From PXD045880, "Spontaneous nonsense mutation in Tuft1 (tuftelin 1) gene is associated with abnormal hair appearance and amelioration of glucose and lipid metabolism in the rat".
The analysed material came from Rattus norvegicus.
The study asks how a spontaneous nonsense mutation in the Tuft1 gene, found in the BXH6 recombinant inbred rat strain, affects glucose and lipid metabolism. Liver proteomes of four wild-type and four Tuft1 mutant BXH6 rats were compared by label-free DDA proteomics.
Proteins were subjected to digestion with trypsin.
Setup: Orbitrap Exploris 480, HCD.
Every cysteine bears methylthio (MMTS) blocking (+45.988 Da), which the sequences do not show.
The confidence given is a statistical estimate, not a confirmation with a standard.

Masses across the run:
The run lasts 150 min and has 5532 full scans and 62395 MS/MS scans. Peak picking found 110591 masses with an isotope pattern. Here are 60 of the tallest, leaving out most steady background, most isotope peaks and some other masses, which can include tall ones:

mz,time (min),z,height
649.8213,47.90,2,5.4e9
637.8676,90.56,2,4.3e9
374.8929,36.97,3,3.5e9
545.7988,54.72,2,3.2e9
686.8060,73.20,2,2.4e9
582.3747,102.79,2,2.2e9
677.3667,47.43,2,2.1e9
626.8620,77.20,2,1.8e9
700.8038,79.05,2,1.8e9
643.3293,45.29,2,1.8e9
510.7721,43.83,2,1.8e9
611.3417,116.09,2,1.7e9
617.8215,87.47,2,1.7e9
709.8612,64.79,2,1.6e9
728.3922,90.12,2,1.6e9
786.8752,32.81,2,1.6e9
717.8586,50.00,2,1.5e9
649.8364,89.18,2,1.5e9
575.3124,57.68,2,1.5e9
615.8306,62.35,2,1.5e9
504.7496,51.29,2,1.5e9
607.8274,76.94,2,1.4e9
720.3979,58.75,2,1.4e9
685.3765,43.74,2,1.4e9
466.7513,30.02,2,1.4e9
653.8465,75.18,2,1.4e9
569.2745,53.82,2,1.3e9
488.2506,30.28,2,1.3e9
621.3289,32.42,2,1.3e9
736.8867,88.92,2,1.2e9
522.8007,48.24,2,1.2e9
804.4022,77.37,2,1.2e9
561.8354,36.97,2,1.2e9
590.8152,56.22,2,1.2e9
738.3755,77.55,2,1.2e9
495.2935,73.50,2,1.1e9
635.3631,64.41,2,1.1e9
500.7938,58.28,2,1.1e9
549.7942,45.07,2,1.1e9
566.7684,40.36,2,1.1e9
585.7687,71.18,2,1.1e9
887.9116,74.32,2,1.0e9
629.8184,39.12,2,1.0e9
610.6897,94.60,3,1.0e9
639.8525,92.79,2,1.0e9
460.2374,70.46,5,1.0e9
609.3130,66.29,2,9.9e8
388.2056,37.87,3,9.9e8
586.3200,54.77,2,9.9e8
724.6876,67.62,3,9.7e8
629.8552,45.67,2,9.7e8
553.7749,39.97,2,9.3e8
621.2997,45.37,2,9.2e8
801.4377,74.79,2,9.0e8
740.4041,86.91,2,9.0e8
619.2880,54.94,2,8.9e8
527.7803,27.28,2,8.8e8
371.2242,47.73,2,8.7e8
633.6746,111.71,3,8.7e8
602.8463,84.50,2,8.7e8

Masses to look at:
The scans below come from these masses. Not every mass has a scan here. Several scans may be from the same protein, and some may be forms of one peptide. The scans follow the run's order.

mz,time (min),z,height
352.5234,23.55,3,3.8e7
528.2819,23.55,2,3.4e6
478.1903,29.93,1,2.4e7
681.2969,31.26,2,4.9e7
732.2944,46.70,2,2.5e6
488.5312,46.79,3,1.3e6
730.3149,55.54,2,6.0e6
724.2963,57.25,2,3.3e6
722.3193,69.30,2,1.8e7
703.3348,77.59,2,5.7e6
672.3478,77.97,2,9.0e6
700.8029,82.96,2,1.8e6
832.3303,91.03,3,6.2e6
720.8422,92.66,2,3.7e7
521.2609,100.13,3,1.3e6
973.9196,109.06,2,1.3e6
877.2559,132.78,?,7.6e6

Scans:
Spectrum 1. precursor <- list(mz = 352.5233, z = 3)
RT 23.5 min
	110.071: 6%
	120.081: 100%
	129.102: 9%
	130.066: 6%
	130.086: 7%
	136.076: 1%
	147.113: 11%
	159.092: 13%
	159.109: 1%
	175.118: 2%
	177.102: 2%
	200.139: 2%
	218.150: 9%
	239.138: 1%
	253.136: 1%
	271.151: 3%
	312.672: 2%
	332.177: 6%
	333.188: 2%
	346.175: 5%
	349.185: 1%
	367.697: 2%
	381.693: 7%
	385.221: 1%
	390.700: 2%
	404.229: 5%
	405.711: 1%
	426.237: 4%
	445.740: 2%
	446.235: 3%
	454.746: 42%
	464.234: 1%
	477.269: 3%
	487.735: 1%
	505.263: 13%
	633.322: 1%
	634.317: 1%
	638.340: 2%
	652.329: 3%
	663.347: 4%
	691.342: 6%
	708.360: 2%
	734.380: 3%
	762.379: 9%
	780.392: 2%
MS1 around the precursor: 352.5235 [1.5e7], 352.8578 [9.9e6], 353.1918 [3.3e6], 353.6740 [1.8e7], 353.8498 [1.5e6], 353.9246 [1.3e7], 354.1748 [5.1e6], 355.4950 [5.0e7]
Call: FGGRPHWAK
P(correct): 0.99
From: L-gulonolactone oxidase (Gulo, P10867)
Marked peaks: 110.071 imm H | 120.081 imm F | 129.102 y1-H2O | 130.086 y1-NH3 | 147.113 y1 | 159.092 imm W | 177.102 a2 | 200.139 y2-H2O | 218.150 y2 | 271.151 y4++ | 404.229 y3 | 426.237 y7++ | 446.235 y8-NH3++ | 454.746 y8++ | 634.317 b6-H2O | 638.340 y5 | 652.329 b6

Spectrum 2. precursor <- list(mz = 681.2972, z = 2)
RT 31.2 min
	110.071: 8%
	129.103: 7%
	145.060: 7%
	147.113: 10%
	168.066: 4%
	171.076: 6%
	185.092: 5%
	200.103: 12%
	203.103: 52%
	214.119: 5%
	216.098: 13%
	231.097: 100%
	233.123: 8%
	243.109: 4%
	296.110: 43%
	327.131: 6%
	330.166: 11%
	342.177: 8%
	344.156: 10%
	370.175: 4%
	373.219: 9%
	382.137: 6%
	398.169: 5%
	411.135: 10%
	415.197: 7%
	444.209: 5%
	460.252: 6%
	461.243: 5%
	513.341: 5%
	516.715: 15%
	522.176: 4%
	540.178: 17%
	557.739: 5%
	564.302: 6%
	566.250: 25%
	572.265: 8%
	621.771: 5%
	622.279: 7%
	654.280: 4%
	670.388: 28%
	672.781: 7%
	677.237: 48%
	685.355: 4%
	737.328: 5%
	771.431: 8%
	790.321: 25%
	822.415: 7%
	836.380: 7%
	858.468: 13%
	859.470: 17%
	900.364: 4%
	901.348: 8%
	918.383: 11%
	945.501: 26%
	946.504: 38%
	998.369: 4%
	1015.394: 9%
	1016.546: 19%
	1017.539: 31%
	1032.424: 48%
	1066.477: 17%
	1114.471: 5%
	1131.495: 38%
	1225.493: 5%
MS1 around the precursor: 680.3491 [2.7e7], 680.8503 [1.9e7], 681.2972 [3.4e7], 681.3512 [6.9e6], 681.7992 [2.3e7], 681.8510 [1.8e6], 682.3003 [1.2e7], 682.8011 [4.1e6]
Call: TEVNQIHEDCK
P(correct): 0.99
From: Alanine--glyoxylate aminotransferase 2, mitochondrial (Agxt2, Q64565)
Marked peaks: 110.071 imm H | 129.103 y1-H2O | 147.113 y1 | 203.103 a2 | 214.119 int VN | 231.097 b2 | 243.109 int NQ | 296.110 y2 | 330.166 b3 | 342.177 int VNQ | 382.137 int HED | 411.135 y3 | 444.209 b4 | 516.715 y8++ | 540.178 y4 | 557.739 y9-NH3++ | 566.250 y9++ | 572.265 b5 | 621.771 y10-H2O++ | 672.781 precursor-NH3++ | 677.237 y5 | 685.355 b6 | 790.321 y6 | 822.415 b7 | 900.364 y7-H2O | 901.348 y7-NH3 | 918.383 y7 | 1015.394 y8-NH3 | 1032.424 y8 | 1066.477 b9 | 1114.471 y9-NH3 | 1131.495 y9
Apparently also in the isolation window: SGAQASSTPLSPTR (2+), giving 145.060 b2 | 216.098 b3 | 344.156 b4 | 373.219 y3 | 460.252 y4 | 670.388 y6 | 771.431 y7 | 858.468 y8 | 945.501 y9

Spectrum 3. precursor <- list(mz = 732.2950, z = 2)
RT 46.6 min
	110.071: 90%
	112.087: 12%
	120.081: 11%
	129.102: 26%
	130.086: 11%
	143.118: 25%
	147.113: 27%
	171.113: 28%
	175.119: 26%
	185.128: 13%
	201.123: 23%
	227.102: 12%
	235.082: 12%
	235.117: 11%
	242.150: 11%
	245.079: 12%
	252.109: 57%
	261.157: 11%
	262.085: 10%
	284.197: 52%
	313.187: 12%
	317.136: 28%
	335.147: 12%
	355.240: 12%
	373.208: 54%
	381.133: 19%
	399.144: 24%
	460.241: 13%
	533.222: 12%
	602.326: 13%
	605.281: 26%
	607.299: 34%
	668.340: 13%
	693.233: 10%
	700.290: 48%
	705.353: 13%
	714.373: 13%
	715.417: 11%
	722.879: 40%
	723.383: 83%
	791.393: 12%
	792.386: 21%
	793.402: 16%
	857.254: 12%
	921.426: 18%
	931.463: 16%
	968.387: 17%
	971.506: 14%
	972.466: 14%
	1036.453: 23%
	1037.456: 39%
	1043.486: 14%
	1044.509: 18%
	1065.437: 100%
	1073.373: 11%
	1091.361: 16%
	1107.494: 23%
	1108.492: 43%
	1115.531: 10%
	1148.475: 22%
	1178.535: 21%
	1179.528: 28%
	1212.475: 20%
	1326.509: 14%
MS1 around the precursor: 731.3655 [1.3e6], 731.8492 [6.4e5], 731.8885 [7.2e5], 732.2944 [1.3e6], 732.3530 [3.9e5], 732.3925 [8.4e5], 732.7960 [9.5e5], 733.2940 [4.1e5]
Call: HNM(ox)PPCDFSPEK
P(correct): 0.99
From: Alanine--glyoxylate aminotransferase 2, mitochondrial (Agxt2, Q64565)
Marked peaks: 110.071 imm H | 120.081 imm F | 129.102 y1-H2O | 130.086 y1-NH3 | 147.113 y1 | 235.082 b2-NH3 | 252.109 b2 | 335.147 b3-CH4SO | 373.208 y3 | 381.133 b3-H2O | 399.144 b3 | 460.241 y4 | 533.222 y9++ | 693.233 int PPCDFS | 700.290 precursor-CH4SO++ | 968.387 y8 | 1065.437 y9 | 1073.373 b9-H2O | 1148.475 y10-CH4SO | 1212.475 y10 | 1326.509 y11

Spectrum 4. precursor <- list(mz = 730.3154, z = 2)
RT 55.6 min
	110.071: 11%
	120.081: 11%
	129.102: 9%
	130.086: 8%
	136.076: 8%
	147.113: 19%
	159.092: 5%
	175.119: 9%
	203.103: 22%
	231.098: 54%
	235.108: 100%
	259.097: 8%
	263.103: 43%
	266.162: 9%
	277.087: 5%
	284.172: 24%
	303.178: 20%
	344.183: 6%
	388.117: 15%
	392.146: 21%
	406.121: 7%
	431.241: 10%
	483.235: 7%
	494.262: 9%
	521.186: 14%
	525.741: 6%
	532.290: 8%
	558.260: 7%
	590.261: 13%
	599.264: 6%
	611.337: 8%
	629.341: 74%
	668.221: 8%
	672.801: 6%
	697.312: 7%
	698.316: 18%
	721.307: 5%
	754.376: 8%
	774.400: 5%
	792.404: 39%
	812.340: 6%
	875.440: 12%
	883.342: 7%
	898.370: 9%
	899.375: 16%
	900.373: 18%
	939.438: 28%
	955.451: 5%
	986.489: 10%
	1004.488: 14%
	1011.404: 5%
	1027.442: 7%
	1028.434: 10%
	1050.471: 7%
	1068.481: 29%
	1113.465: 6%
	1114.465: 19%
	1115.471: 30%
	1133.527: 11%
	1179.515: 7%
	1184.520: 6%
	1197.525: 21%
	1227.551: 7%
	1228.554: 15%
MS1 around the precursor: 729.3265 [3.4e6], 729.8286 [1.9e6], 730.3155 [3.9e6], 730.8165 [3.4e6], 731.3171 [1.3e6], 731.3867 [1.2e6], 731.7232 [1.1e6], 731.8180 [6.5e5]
Call: DFEEM(ox)YPTFHK
P(correct): 0.99
From: L-gulonolactone oxidase (Gulo, P10867)
Marked peaks: 110.071 imm H | 120.081 imm F | 129.102 y1-H2O | 130.086 y1-NH3 | 136.076 imm Y | 147.113 y1 | 235.108 a2 | 263.103 b2 | 266.162 y2-H2O | 277.087 int EM(ox) | 284.172 y2 | 392.146 b3 | 431.241 y3 | 483.235 int PTFH | 521.186 b4 | 525.741 y8-H2O++ | 532.290 y4 | 590.261 y9-H2O++ | 599.264 y9++ | 629.341 y5 | 668.221 b5 | 672.801 y10++ | 698.316 precursor-CH4SO++ | 721.307 precursor-H2O++ | 774.400 y6-H2O | 792.404 y6 | 875.440 y7-CH4SO | 939.438 y7 | 1004.488 y8-CH4SO | 1050.471 y8-H2O | 1068.481 y8 | 1133.527 y9-CH4SO | 1179.515 y9-H2O | 1197.525 y9

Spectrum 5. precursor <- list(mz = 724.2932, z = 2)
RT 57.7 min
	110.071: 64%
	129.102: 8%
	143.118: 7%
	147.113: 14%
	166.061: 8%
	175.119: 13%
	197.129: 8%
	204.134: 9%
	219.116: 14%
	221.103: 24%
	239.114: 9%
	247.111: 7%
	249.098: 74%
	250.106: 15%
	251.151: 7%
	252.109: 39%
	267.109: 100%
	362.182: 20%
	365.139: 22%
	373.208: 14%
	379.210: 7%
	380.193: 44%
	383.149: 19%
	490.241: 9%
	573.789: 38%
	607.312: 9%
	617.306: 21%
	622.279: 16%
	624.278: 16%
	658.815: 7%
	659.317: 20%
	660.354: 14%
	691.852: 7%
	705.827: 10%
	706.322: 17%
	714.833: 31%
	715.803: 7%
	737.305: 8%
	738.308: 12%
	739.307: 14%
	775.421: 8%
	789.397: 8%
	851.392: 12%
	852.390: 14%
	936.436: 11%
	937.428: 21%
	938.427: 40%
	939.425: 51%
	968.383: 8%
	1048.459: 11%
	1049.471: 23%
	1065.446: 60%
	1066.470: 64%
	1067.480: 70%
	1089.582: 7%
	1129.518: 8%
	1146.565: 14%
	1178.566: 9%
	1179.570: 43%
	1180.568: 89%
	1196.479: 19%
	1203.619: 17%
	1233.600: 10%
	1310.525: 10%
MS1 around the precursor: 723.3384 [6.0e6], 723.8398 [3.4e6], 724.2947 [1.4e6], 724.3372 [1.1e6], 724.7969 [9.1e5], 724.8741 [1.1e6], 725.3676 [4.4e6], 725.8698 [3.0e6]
Relative to scan 3, the neutral mass is about 16.00 Da lighter. The peaks in common include that scan's b2, y1, y3, y8 and y9. Shifted by that mass: scan 3's b3 to 383.149, y10 to 1196.479, y11 to 1310.525.
Call: HNMPPCDFSPEK
P(correct): 0.99
From: Alanine--glyoxylate aminotransferase 2, mitochondrial (Agxt2, Q64565)
Marked peaks: 110.071 imm H | 129.102 y1-H2O | 147.113 y1 | 252.109 b2 | 365.139 b3-H2O | 373.208 y3 | 383.149 b3 | 607.312 y5 | 968.383 y8 | 1065.446 y9 | 1196.479 y10 | 1310.525 y11
Apparently also in the isolation window: EHLQSLDINCAR (2+), giving 175.119 y1 | 267.109 b2 | 380.193 b3 | 622.279 y5 | 737.305 y6 | 937.428 y8 | 1178.566 y10

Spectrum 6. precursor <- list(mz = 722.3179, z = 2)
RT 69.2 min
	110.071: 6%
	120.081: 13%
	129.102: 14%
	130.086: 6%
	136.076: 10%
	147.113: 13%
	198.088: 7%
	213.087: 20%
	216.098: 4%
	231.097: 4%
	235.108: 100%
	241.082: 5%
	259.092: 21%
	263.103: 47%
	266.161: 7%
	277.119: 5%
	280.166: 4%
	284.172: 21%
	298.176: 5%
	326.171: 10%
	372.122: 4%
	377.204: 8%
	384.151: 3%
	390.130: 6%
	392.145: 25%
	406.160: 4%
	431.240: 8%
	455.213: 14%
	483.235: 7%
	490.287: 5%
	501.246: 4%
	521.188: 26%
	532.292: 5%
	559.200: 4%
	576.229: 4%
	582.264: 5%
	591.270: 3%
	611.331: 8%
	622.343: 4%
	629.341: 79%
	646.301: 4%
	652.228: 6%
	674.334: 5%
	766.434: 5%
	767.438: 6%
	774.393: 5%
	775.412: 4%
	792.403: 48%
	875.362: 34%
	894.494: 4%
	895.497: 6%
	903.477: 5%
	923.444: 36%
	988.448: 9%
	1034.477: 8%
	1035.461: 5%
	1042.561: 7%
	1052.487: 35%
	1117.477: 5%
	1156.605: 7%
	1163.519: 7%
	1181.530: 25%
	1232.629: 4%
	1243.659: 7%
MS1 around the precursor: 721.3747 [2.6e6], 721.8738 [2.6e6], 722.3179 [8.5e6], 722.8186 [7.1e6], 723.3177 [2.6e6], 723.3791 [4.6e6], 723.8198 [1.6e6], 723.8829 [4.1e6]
Relative to scan 4, the neutral mass is about 15.99 Da lighter. Recurring here: scan 4's b3, b4, y1, y2, y3, y4, y5 and y6. Shifted by that mass, divided by the ion's charge: that scan's b5 to 652.228, y7 to 923.444, y8 to 1052.487, y9 to 1181.530, y9++ to 591.270.
Call: DFEEMYPTFHK
P(correct): 0.99
From: L-gulonolactone oxidase (Gulo, P10867)
Marked peaks: 110.071 imm H | 120.081 imm F | 129.102 y1-H2O | 130.086 y1-NH3 | 136.076 imm Y | 147.113 y1 | 231.097 int EE-CO | 235.108 a2 | 241.082 int EE-H2O | 259.092 int EE | 263.103 b2 | 266.161 y2-H2O | 277.119 int FE | 284.172 y2 | 372.122 int EEM-H2O | 390.130 int EEM | 392.145 b3 | 406.160 int FEE | 431.240 y3 | 483.235 int PTFH | 521.188 b4 | 532.292 y4 | 582.264 y9-H2O++ | 591.270 y9++ | 611.331 y5-H2O | 629.341 y5 | 652.228 b5 | 774.393 y6-H2O | 792.403 y6 | 923.444 y7 | 1034.477 y8-H2O | 1035.461 y8-NH3 | 1052.487 y8 | 1163.519 y9-H2O | 1181.530 y9

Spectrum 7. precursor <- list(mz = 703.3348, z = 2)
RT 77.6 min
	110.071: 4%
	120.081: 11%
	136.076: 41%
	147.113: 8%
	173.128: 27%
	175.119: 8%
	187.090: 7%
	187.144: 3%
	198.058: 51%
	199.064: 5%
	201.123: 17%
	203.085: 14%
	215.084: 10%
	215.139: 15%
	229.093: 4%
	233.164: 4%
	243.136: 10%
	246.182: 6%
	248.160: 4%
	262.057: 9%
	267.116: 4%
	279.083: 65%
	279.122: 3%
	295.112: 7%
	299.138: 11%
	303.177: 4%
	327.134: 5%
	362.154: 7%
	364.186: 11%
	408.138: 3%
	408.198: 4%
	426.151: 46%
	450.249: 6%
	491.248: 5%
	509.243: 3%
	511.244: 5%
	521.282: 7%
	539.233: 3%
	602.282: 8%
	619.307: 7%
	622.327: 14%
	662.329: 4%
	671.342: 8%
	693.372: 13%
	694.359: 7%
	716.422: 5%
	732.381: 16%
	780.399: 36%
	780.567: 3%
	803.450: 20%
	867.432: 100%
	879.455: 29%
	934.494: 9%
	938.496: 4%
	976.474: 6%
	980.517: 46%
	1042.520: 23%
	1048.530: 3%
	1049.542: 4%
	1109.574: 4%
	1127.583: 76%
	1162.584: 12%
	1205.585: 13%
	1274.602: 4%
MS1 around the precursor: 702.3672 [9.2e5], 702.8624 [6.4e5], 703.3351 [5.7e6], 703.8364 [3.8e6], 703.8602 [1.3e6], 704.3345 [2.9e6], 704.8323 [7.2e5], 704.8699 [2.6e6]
Call: MM(ox)FLSSATAFQR
P(correct): 0.85
Lower-ranked matches: M(ox)MFLSSATAFQR, probability 0.15
Too few site-determining ions to place the modification firmly.
From: Microsomal glutathione S-transferase 1 (Mgst1, P08011)
Marked peaks for the leading candidate: 120.081 imm F | 175.119 y1 | 215.084 b2-CH4SO | 267.116 int M(ox)F-CO | 279.083 b2 | 295.112 int M(ox)F | 303.177 y2 | 362.154 b3-CH4SO | 408.138 b3-H2O | 408.198 int M(ox)FL | 426.151 b3 | 450.249 y3 | 511.244 a4 | 521.282 y4 | 539.233 b4 | 622.327 y5 | 693.372 y6 | 780.399 y7 | 867.432 y8 | 980.517 y9 | 1109.574 y10-H2O | 1127.583 y10 | 1274.602 y11
Apparently also in the isolation window: SLYYFIQQDTK (2+), giving 147.113 y1 | 201.123 b2 | 248.160 y2 | 364.186 b3 | 491.248 y4 | 619.307 y5 | 879.455 y7 | 1042.520 y8 | 1205.585 y9

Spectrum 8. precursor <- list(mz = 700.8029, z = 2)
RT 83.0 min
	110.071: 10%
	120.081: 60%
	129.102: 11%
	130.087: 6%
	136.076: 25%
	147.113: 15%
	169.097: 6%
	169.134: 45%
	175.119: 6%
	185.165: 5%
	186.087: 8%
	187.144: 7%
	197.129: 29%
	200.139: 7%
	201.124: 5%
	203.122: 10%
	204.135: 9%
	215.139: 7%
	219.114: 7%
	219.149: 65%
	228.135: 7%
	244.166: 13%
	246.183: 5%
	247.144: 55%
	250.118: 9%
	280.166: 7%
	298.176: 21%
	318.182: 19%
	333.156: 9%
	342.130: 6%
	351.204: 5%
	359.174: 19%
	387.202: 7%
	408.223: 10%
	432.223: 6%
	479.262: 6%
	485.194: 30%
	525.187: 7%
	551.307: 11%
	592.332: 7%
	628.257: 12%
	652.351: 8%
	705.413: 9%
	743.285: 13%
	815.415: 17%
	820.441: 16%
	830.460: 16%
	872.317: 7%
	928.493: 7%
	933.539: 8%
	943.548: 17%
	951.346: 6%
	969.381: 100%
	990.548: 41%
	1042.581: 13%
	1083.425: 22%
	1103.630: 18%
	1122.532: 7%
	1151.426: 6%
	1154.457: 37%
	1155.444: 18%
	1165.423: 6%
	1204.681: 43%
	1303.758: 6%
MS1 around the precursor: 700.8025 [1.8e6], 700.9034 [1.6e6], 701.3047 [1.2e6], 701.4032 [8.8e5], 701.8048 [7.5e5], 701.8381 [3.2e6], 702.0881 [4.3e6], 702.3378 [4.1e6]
Call: VFANPEDCAGFGK
P(correct): 0.99
From: Microsomal glutathione S-transferase 1 (Mgst1, P08011)
Marked peaks: 120.081 imm F | 129.102 y1-H2O | 130.087 y1-NH3 | 147.113 y1 | 186.087 int AN | 204.135 y2 | 219.114 int FA | 219.149 a2 | 247.144 b2 | 318.182 b3 | 333.156 int FAN | 342.130 int PED | 351.204 y3 | 408.223 y4 | 432.223 b4 | 479.262 y5 | 485.194 y9++ | 628.257 y6 | 743.285 y7 | 969.381 y9 | 1083.425 y10 | 1154.457 y11

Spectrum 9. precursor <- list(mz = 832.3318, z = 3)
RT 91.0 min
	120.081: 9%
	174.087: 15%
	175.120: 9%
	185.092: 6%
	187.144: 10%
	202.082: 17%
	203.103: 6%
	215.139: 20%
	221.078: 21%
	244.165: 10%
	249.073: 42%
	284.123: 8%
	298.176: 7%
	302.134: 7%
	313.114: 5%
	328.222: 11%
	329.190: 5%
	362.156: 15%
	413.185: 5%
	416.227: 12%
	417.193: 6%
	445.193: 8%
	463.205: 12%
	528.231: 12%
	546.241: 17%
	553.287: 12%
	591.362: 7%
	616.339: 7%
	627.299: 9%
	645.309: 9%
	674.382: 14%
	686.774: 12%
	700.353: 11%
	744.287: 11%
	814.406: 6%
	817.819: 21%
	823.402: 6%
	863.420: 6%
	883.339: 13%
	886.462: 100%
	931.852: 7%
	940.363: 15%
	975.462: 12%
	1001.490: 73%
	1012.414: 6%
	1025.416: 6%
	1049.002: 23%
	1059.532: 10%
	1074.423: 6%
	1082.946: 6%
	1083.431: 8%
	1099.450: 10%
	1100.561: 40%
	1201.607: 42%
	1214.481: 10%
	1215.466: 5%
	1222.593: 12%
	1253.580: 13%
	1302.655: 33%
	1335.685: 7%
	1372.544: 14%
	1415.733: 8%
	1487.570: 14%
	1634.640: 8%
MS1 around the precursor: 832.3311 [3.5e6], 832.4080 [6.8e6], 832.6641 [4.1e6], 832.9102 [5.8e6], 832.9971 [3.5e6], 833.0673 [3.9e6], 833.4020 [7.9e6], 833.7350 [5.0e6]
Call: NSEDGLNMFDGTDSCYFHSGPR
P(correct): 0.99
From: 1,4-alpha-glucan branching enzyme (Gbe1, A0A0G2JTB2)
Marked peaks: 120.081 imm F | 174.087 a2 | 175.120 y1 | 202.082 b2 | 313.114 b3-H2O | 329.190 y3 | 416.227 y4 | 553.287 y5 | 686.774 y12++ | 700.353 y6 | 744.287 y13++ | 817.819 y14++ | 863.420 y7 | 883.339 y15++ | 931.852 y16-NH3++ | 940.363 y16++ | 1012.414 y8 | 1025.416 y18++ | 1074.423 y19-NH3++ | 1082.946 y19++ | 1099.450 y9 | 1214.481 y10 | 1372.544 y12 | 1487.570 y13 | 1634.640 y14

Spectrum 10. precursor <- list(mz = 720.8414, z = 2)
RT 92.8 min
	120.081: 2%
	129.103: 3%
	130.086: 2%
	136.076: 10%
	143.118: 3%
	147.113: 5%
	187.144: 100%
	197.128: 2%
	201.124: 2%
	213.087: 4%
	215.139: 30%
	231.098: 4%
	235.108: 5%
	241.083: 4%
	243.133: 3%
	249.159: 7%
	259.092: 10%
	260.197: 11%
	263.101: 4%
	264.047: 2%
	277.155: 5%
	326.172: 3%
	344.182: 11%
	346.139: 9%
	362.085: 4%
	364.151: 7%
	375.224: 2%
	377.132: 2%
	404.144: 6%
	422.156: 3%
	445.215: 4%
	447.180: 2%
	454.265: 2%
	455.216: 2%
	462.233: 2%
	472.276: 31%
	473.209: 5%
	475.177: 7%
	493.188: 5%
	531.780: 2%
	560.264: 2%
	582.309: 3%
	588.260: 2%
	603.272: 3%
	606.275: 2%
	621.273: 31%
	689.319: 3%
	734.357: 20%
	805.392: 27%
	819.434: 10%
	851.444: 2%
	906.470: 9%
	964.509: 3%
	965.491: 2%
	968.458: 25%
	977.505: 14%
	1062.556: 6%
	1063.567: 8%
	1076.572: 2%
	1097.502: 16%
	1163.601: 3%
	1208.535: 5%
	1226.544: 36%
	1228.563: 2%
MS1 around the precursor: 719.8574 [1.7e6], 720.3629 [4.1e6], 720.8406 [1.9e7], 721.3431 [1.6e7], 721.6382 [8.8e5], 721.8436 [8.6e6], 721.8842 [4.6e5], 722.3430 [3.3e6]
Call: TIEEYAICPDLK
P(correct): 0.99
From: Phosphoglucomutase-1 (Pgm1, P38652)
Marked peaks: 129.103 y1-H2O | 130.086 y1-NH3 | 136.076 imm Y | 147.113 y1 | 187.144 a2 | 197.128 b2-H2O | 213.087 int PD | 215.139 b2 | 231.098 int EE-CO | 235.108 int YA | 241.083 int EE-H2O | 243.133 int IE | 259.092 int EE | 260.197 y2 | 326.172 b3-H2O | 344.182 b3 | 346.139 int EYA-H2O | 362.085 int CPD | 364.151 int EYA | 375.224 y3 | 404.144 int EEY-H2O | 422.156 int EEY | 454.265 y4-H2O | 455.216 b4-H2O | 472.276 y4 | 621.273 y5 | 689.319 b6-H2O | 734.357 y6 | 805.392 y7 | 968.458 y8 | 1097.502 y9 | 1208.535 y10-H2O | 1226.544 y10

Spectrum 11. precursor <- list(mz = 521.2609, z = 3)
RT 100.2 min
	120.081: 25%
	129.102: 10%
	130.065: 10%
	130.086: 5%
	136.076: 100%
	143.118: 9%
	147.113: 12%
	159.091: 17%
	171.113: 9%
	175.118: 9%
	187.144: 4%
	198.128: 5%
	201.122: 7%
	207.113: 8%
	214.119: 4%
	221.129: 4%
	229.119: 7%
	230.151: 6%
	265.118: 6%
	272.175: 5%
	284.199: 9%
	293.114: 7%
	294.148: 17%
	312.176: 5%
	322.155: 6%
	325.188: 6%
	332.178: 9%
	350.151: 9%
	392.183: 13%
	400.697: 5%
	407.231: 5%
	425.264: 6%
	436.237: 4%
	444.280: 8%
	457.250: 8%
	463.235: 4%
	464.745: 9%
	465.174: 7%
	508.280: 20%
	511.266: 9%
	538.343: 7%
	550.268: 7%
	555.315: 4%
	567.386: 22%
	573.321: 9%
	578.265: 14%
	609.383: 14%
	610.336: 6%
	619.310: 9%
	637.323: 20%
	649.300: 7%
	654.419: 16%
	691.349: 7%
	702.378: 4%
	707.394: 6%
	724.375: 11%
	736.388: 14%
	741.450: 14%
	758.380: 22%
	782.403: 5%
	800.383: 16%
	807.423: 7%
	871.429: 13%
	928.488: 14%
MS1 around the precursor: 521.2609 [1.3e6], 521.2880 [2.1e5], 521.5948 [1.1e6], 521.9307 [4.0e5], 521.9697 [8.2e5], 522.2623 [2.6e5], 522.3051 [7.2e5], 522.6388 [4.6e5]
Call: LDYWLAYETIM(ox)K
P(correct): 0.99
From: L-gulonolactone oxidase (Gulo, P10867)
Marked peaks: 129.102 y1-H2O | 130.086 y1-NH3 | 136.076 imm Y | 147.113 y1 | 159.091 imm W | 201.122 a2 | 229.119 b2 | 230.151 y2-CH4SO | 265.118 int YE-CO | 293.114 int YE | 294.148 y2 | 322.155 int YW-CO | 350.151 int YW | 392.183 b3 | 400.697 y6++ | 407.231 y3 | 444.280 y4-CH4SO | 463.235 int YWL | 465.174 int DYW | 508.280 y4 | 550.268 a4 | 573.321 y5-CH4SO | 578.265 b4 | 619.310 y5-H2O | 637.323 y5 | 691.349 b5 | 736.388 y6-CH4SO | 800.383 y6 | 807.423 y7-CH4SO | 871.429 y7
Apparently also in the isolation window: NPLWVNVSSPPLLK (3+), giving 325.188 b3 | 511.266 b4 | 567.386 y5 | 610.336 b5 | 654.419 y6 | 724.375 b6 | 741.450 y7

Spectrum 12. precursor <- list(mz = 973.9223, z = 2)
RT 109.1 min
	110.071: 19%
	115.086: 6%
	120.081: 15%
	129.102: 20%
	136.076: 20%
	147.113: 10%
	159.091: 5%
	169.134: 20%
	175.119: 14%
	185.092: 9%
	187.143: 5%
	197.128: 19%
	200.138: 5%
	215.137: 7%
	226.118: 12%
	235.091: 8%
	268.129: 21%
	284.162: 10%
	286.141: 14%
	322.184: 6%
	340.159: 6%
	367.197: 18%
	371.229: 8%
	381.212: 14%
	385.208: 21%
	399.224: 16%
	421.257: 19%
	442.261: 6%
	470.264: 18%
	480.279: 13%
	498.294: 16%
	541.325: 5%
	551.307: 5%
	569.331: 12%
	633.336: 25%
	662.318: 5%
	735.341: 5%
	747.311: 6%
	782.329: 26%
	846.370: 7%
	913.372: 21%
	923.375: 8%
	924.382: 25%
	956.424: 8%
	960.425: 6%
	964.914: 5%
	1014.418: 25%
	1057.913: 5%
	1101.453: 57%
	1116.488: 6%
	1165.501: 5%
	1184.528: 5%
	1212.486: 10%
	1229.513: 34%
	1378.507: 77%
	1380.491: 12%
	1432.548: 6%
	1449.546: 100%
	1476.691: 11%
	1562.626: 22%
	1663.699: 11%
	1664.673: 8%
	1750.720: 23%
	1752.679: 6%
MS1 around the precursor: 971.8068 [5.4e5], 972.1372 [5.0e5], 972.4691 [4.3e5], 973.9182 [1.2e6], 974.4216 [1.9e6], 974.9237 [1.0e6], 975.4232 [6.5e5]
Call: VPSTIACQSTMCPDVFR
P(correct): 0.99
From: Alanine--glyoxylate aminotransferase 2, mitochondrial (Agxt2, Q64565)
Marked peaks: 120.081 imm F | 169.134 a2 | 175.119 y1 | 185.092 int PS | 187.143 int TI-CO | 197.128 b2 | 215.137 int TI | 268.129 int PST-H2O | 284.162 b3 | 286.141 int PST | 322.184 y2 | 367.197 b4-H2O | 385.208 b4 | 399.224 int PSTI | 421.257 y3 | 470.264 int PSTIA | 480.279 b5-H2O | 498.294 b5 | 569.331 b6 | 633.336 y5 | 782.329 y6 | 913.372 y7 | 924.382 y16++ | 964.914 precursor-H2O++ | 1014.418 y8 | 1101.453 y9 | 1165.501 b11 | 1212.486 y10-NH3 | 1229.513 y10 | 1378.507 y11 | 1449.546 y12 | 1562.626 y13 | 1663.699 y14 | 1750.720 y15

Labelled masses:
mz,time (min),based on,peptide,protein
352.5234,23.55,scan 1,FGGRPHWAK,Gulo
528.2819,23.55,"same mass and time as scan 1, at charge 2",FGGRPHWAK,Gulo
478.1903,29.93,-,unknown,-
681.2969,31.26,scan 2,TEVNQIHEDCK,Agxt2
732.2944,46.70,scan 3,HNM(ox)PPCDFSPEK,Agxt2
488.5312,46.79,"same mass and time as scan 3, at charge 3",HNM(ox)PPCDFSPEK,Agxt2
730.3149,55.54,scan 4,DFEEM(ox)YPTFHK,Gulo
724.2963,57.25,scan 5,HNMPPCDFSPEK,Agxt2
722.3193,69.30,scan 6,DFEEMYPTFHK,Gulo
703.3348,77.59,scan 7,MM(ox)FLSSATAFQR (site uncertain),Mgst1
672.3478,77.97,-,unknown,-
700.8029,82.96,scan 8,VFANPEDCAGFGK,Mgst1
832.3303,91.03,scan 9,NSEDGLNMFDGTDSCYFHSGPR,Gbe1
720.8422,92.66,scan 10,TIEEYAICPDLK,Pgm1
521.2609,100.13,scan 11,LDYWLAYETIM(ox)K,Gulo
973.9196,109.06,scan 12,VPSTIACQSTMCPDVFR,Agxt2
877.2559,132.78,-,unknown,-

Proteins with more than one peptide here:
- Scans 1, 4, 6 and 11: 3 peptides of L-gulonolactone oxidase (Gulo, P10867). These scans cover residues 377-388, 390-398 and 406-416 of its 440 residues.
- Scans 2, 3, 5 and 12: 3 peptides of Alanine--glyoxylate aminotransferase 2, mitochondrial (Agxt2, Q64565). These scans cover residues 44-55, 215-231 and 453-463 of its 512 residues.
- Scans 7 and 8: 2 peptides of Microsomal glutathione S-transferase 1 (Mgst1, P08011). These scans cover residues 27-38 and 43-55 of its 155 residues.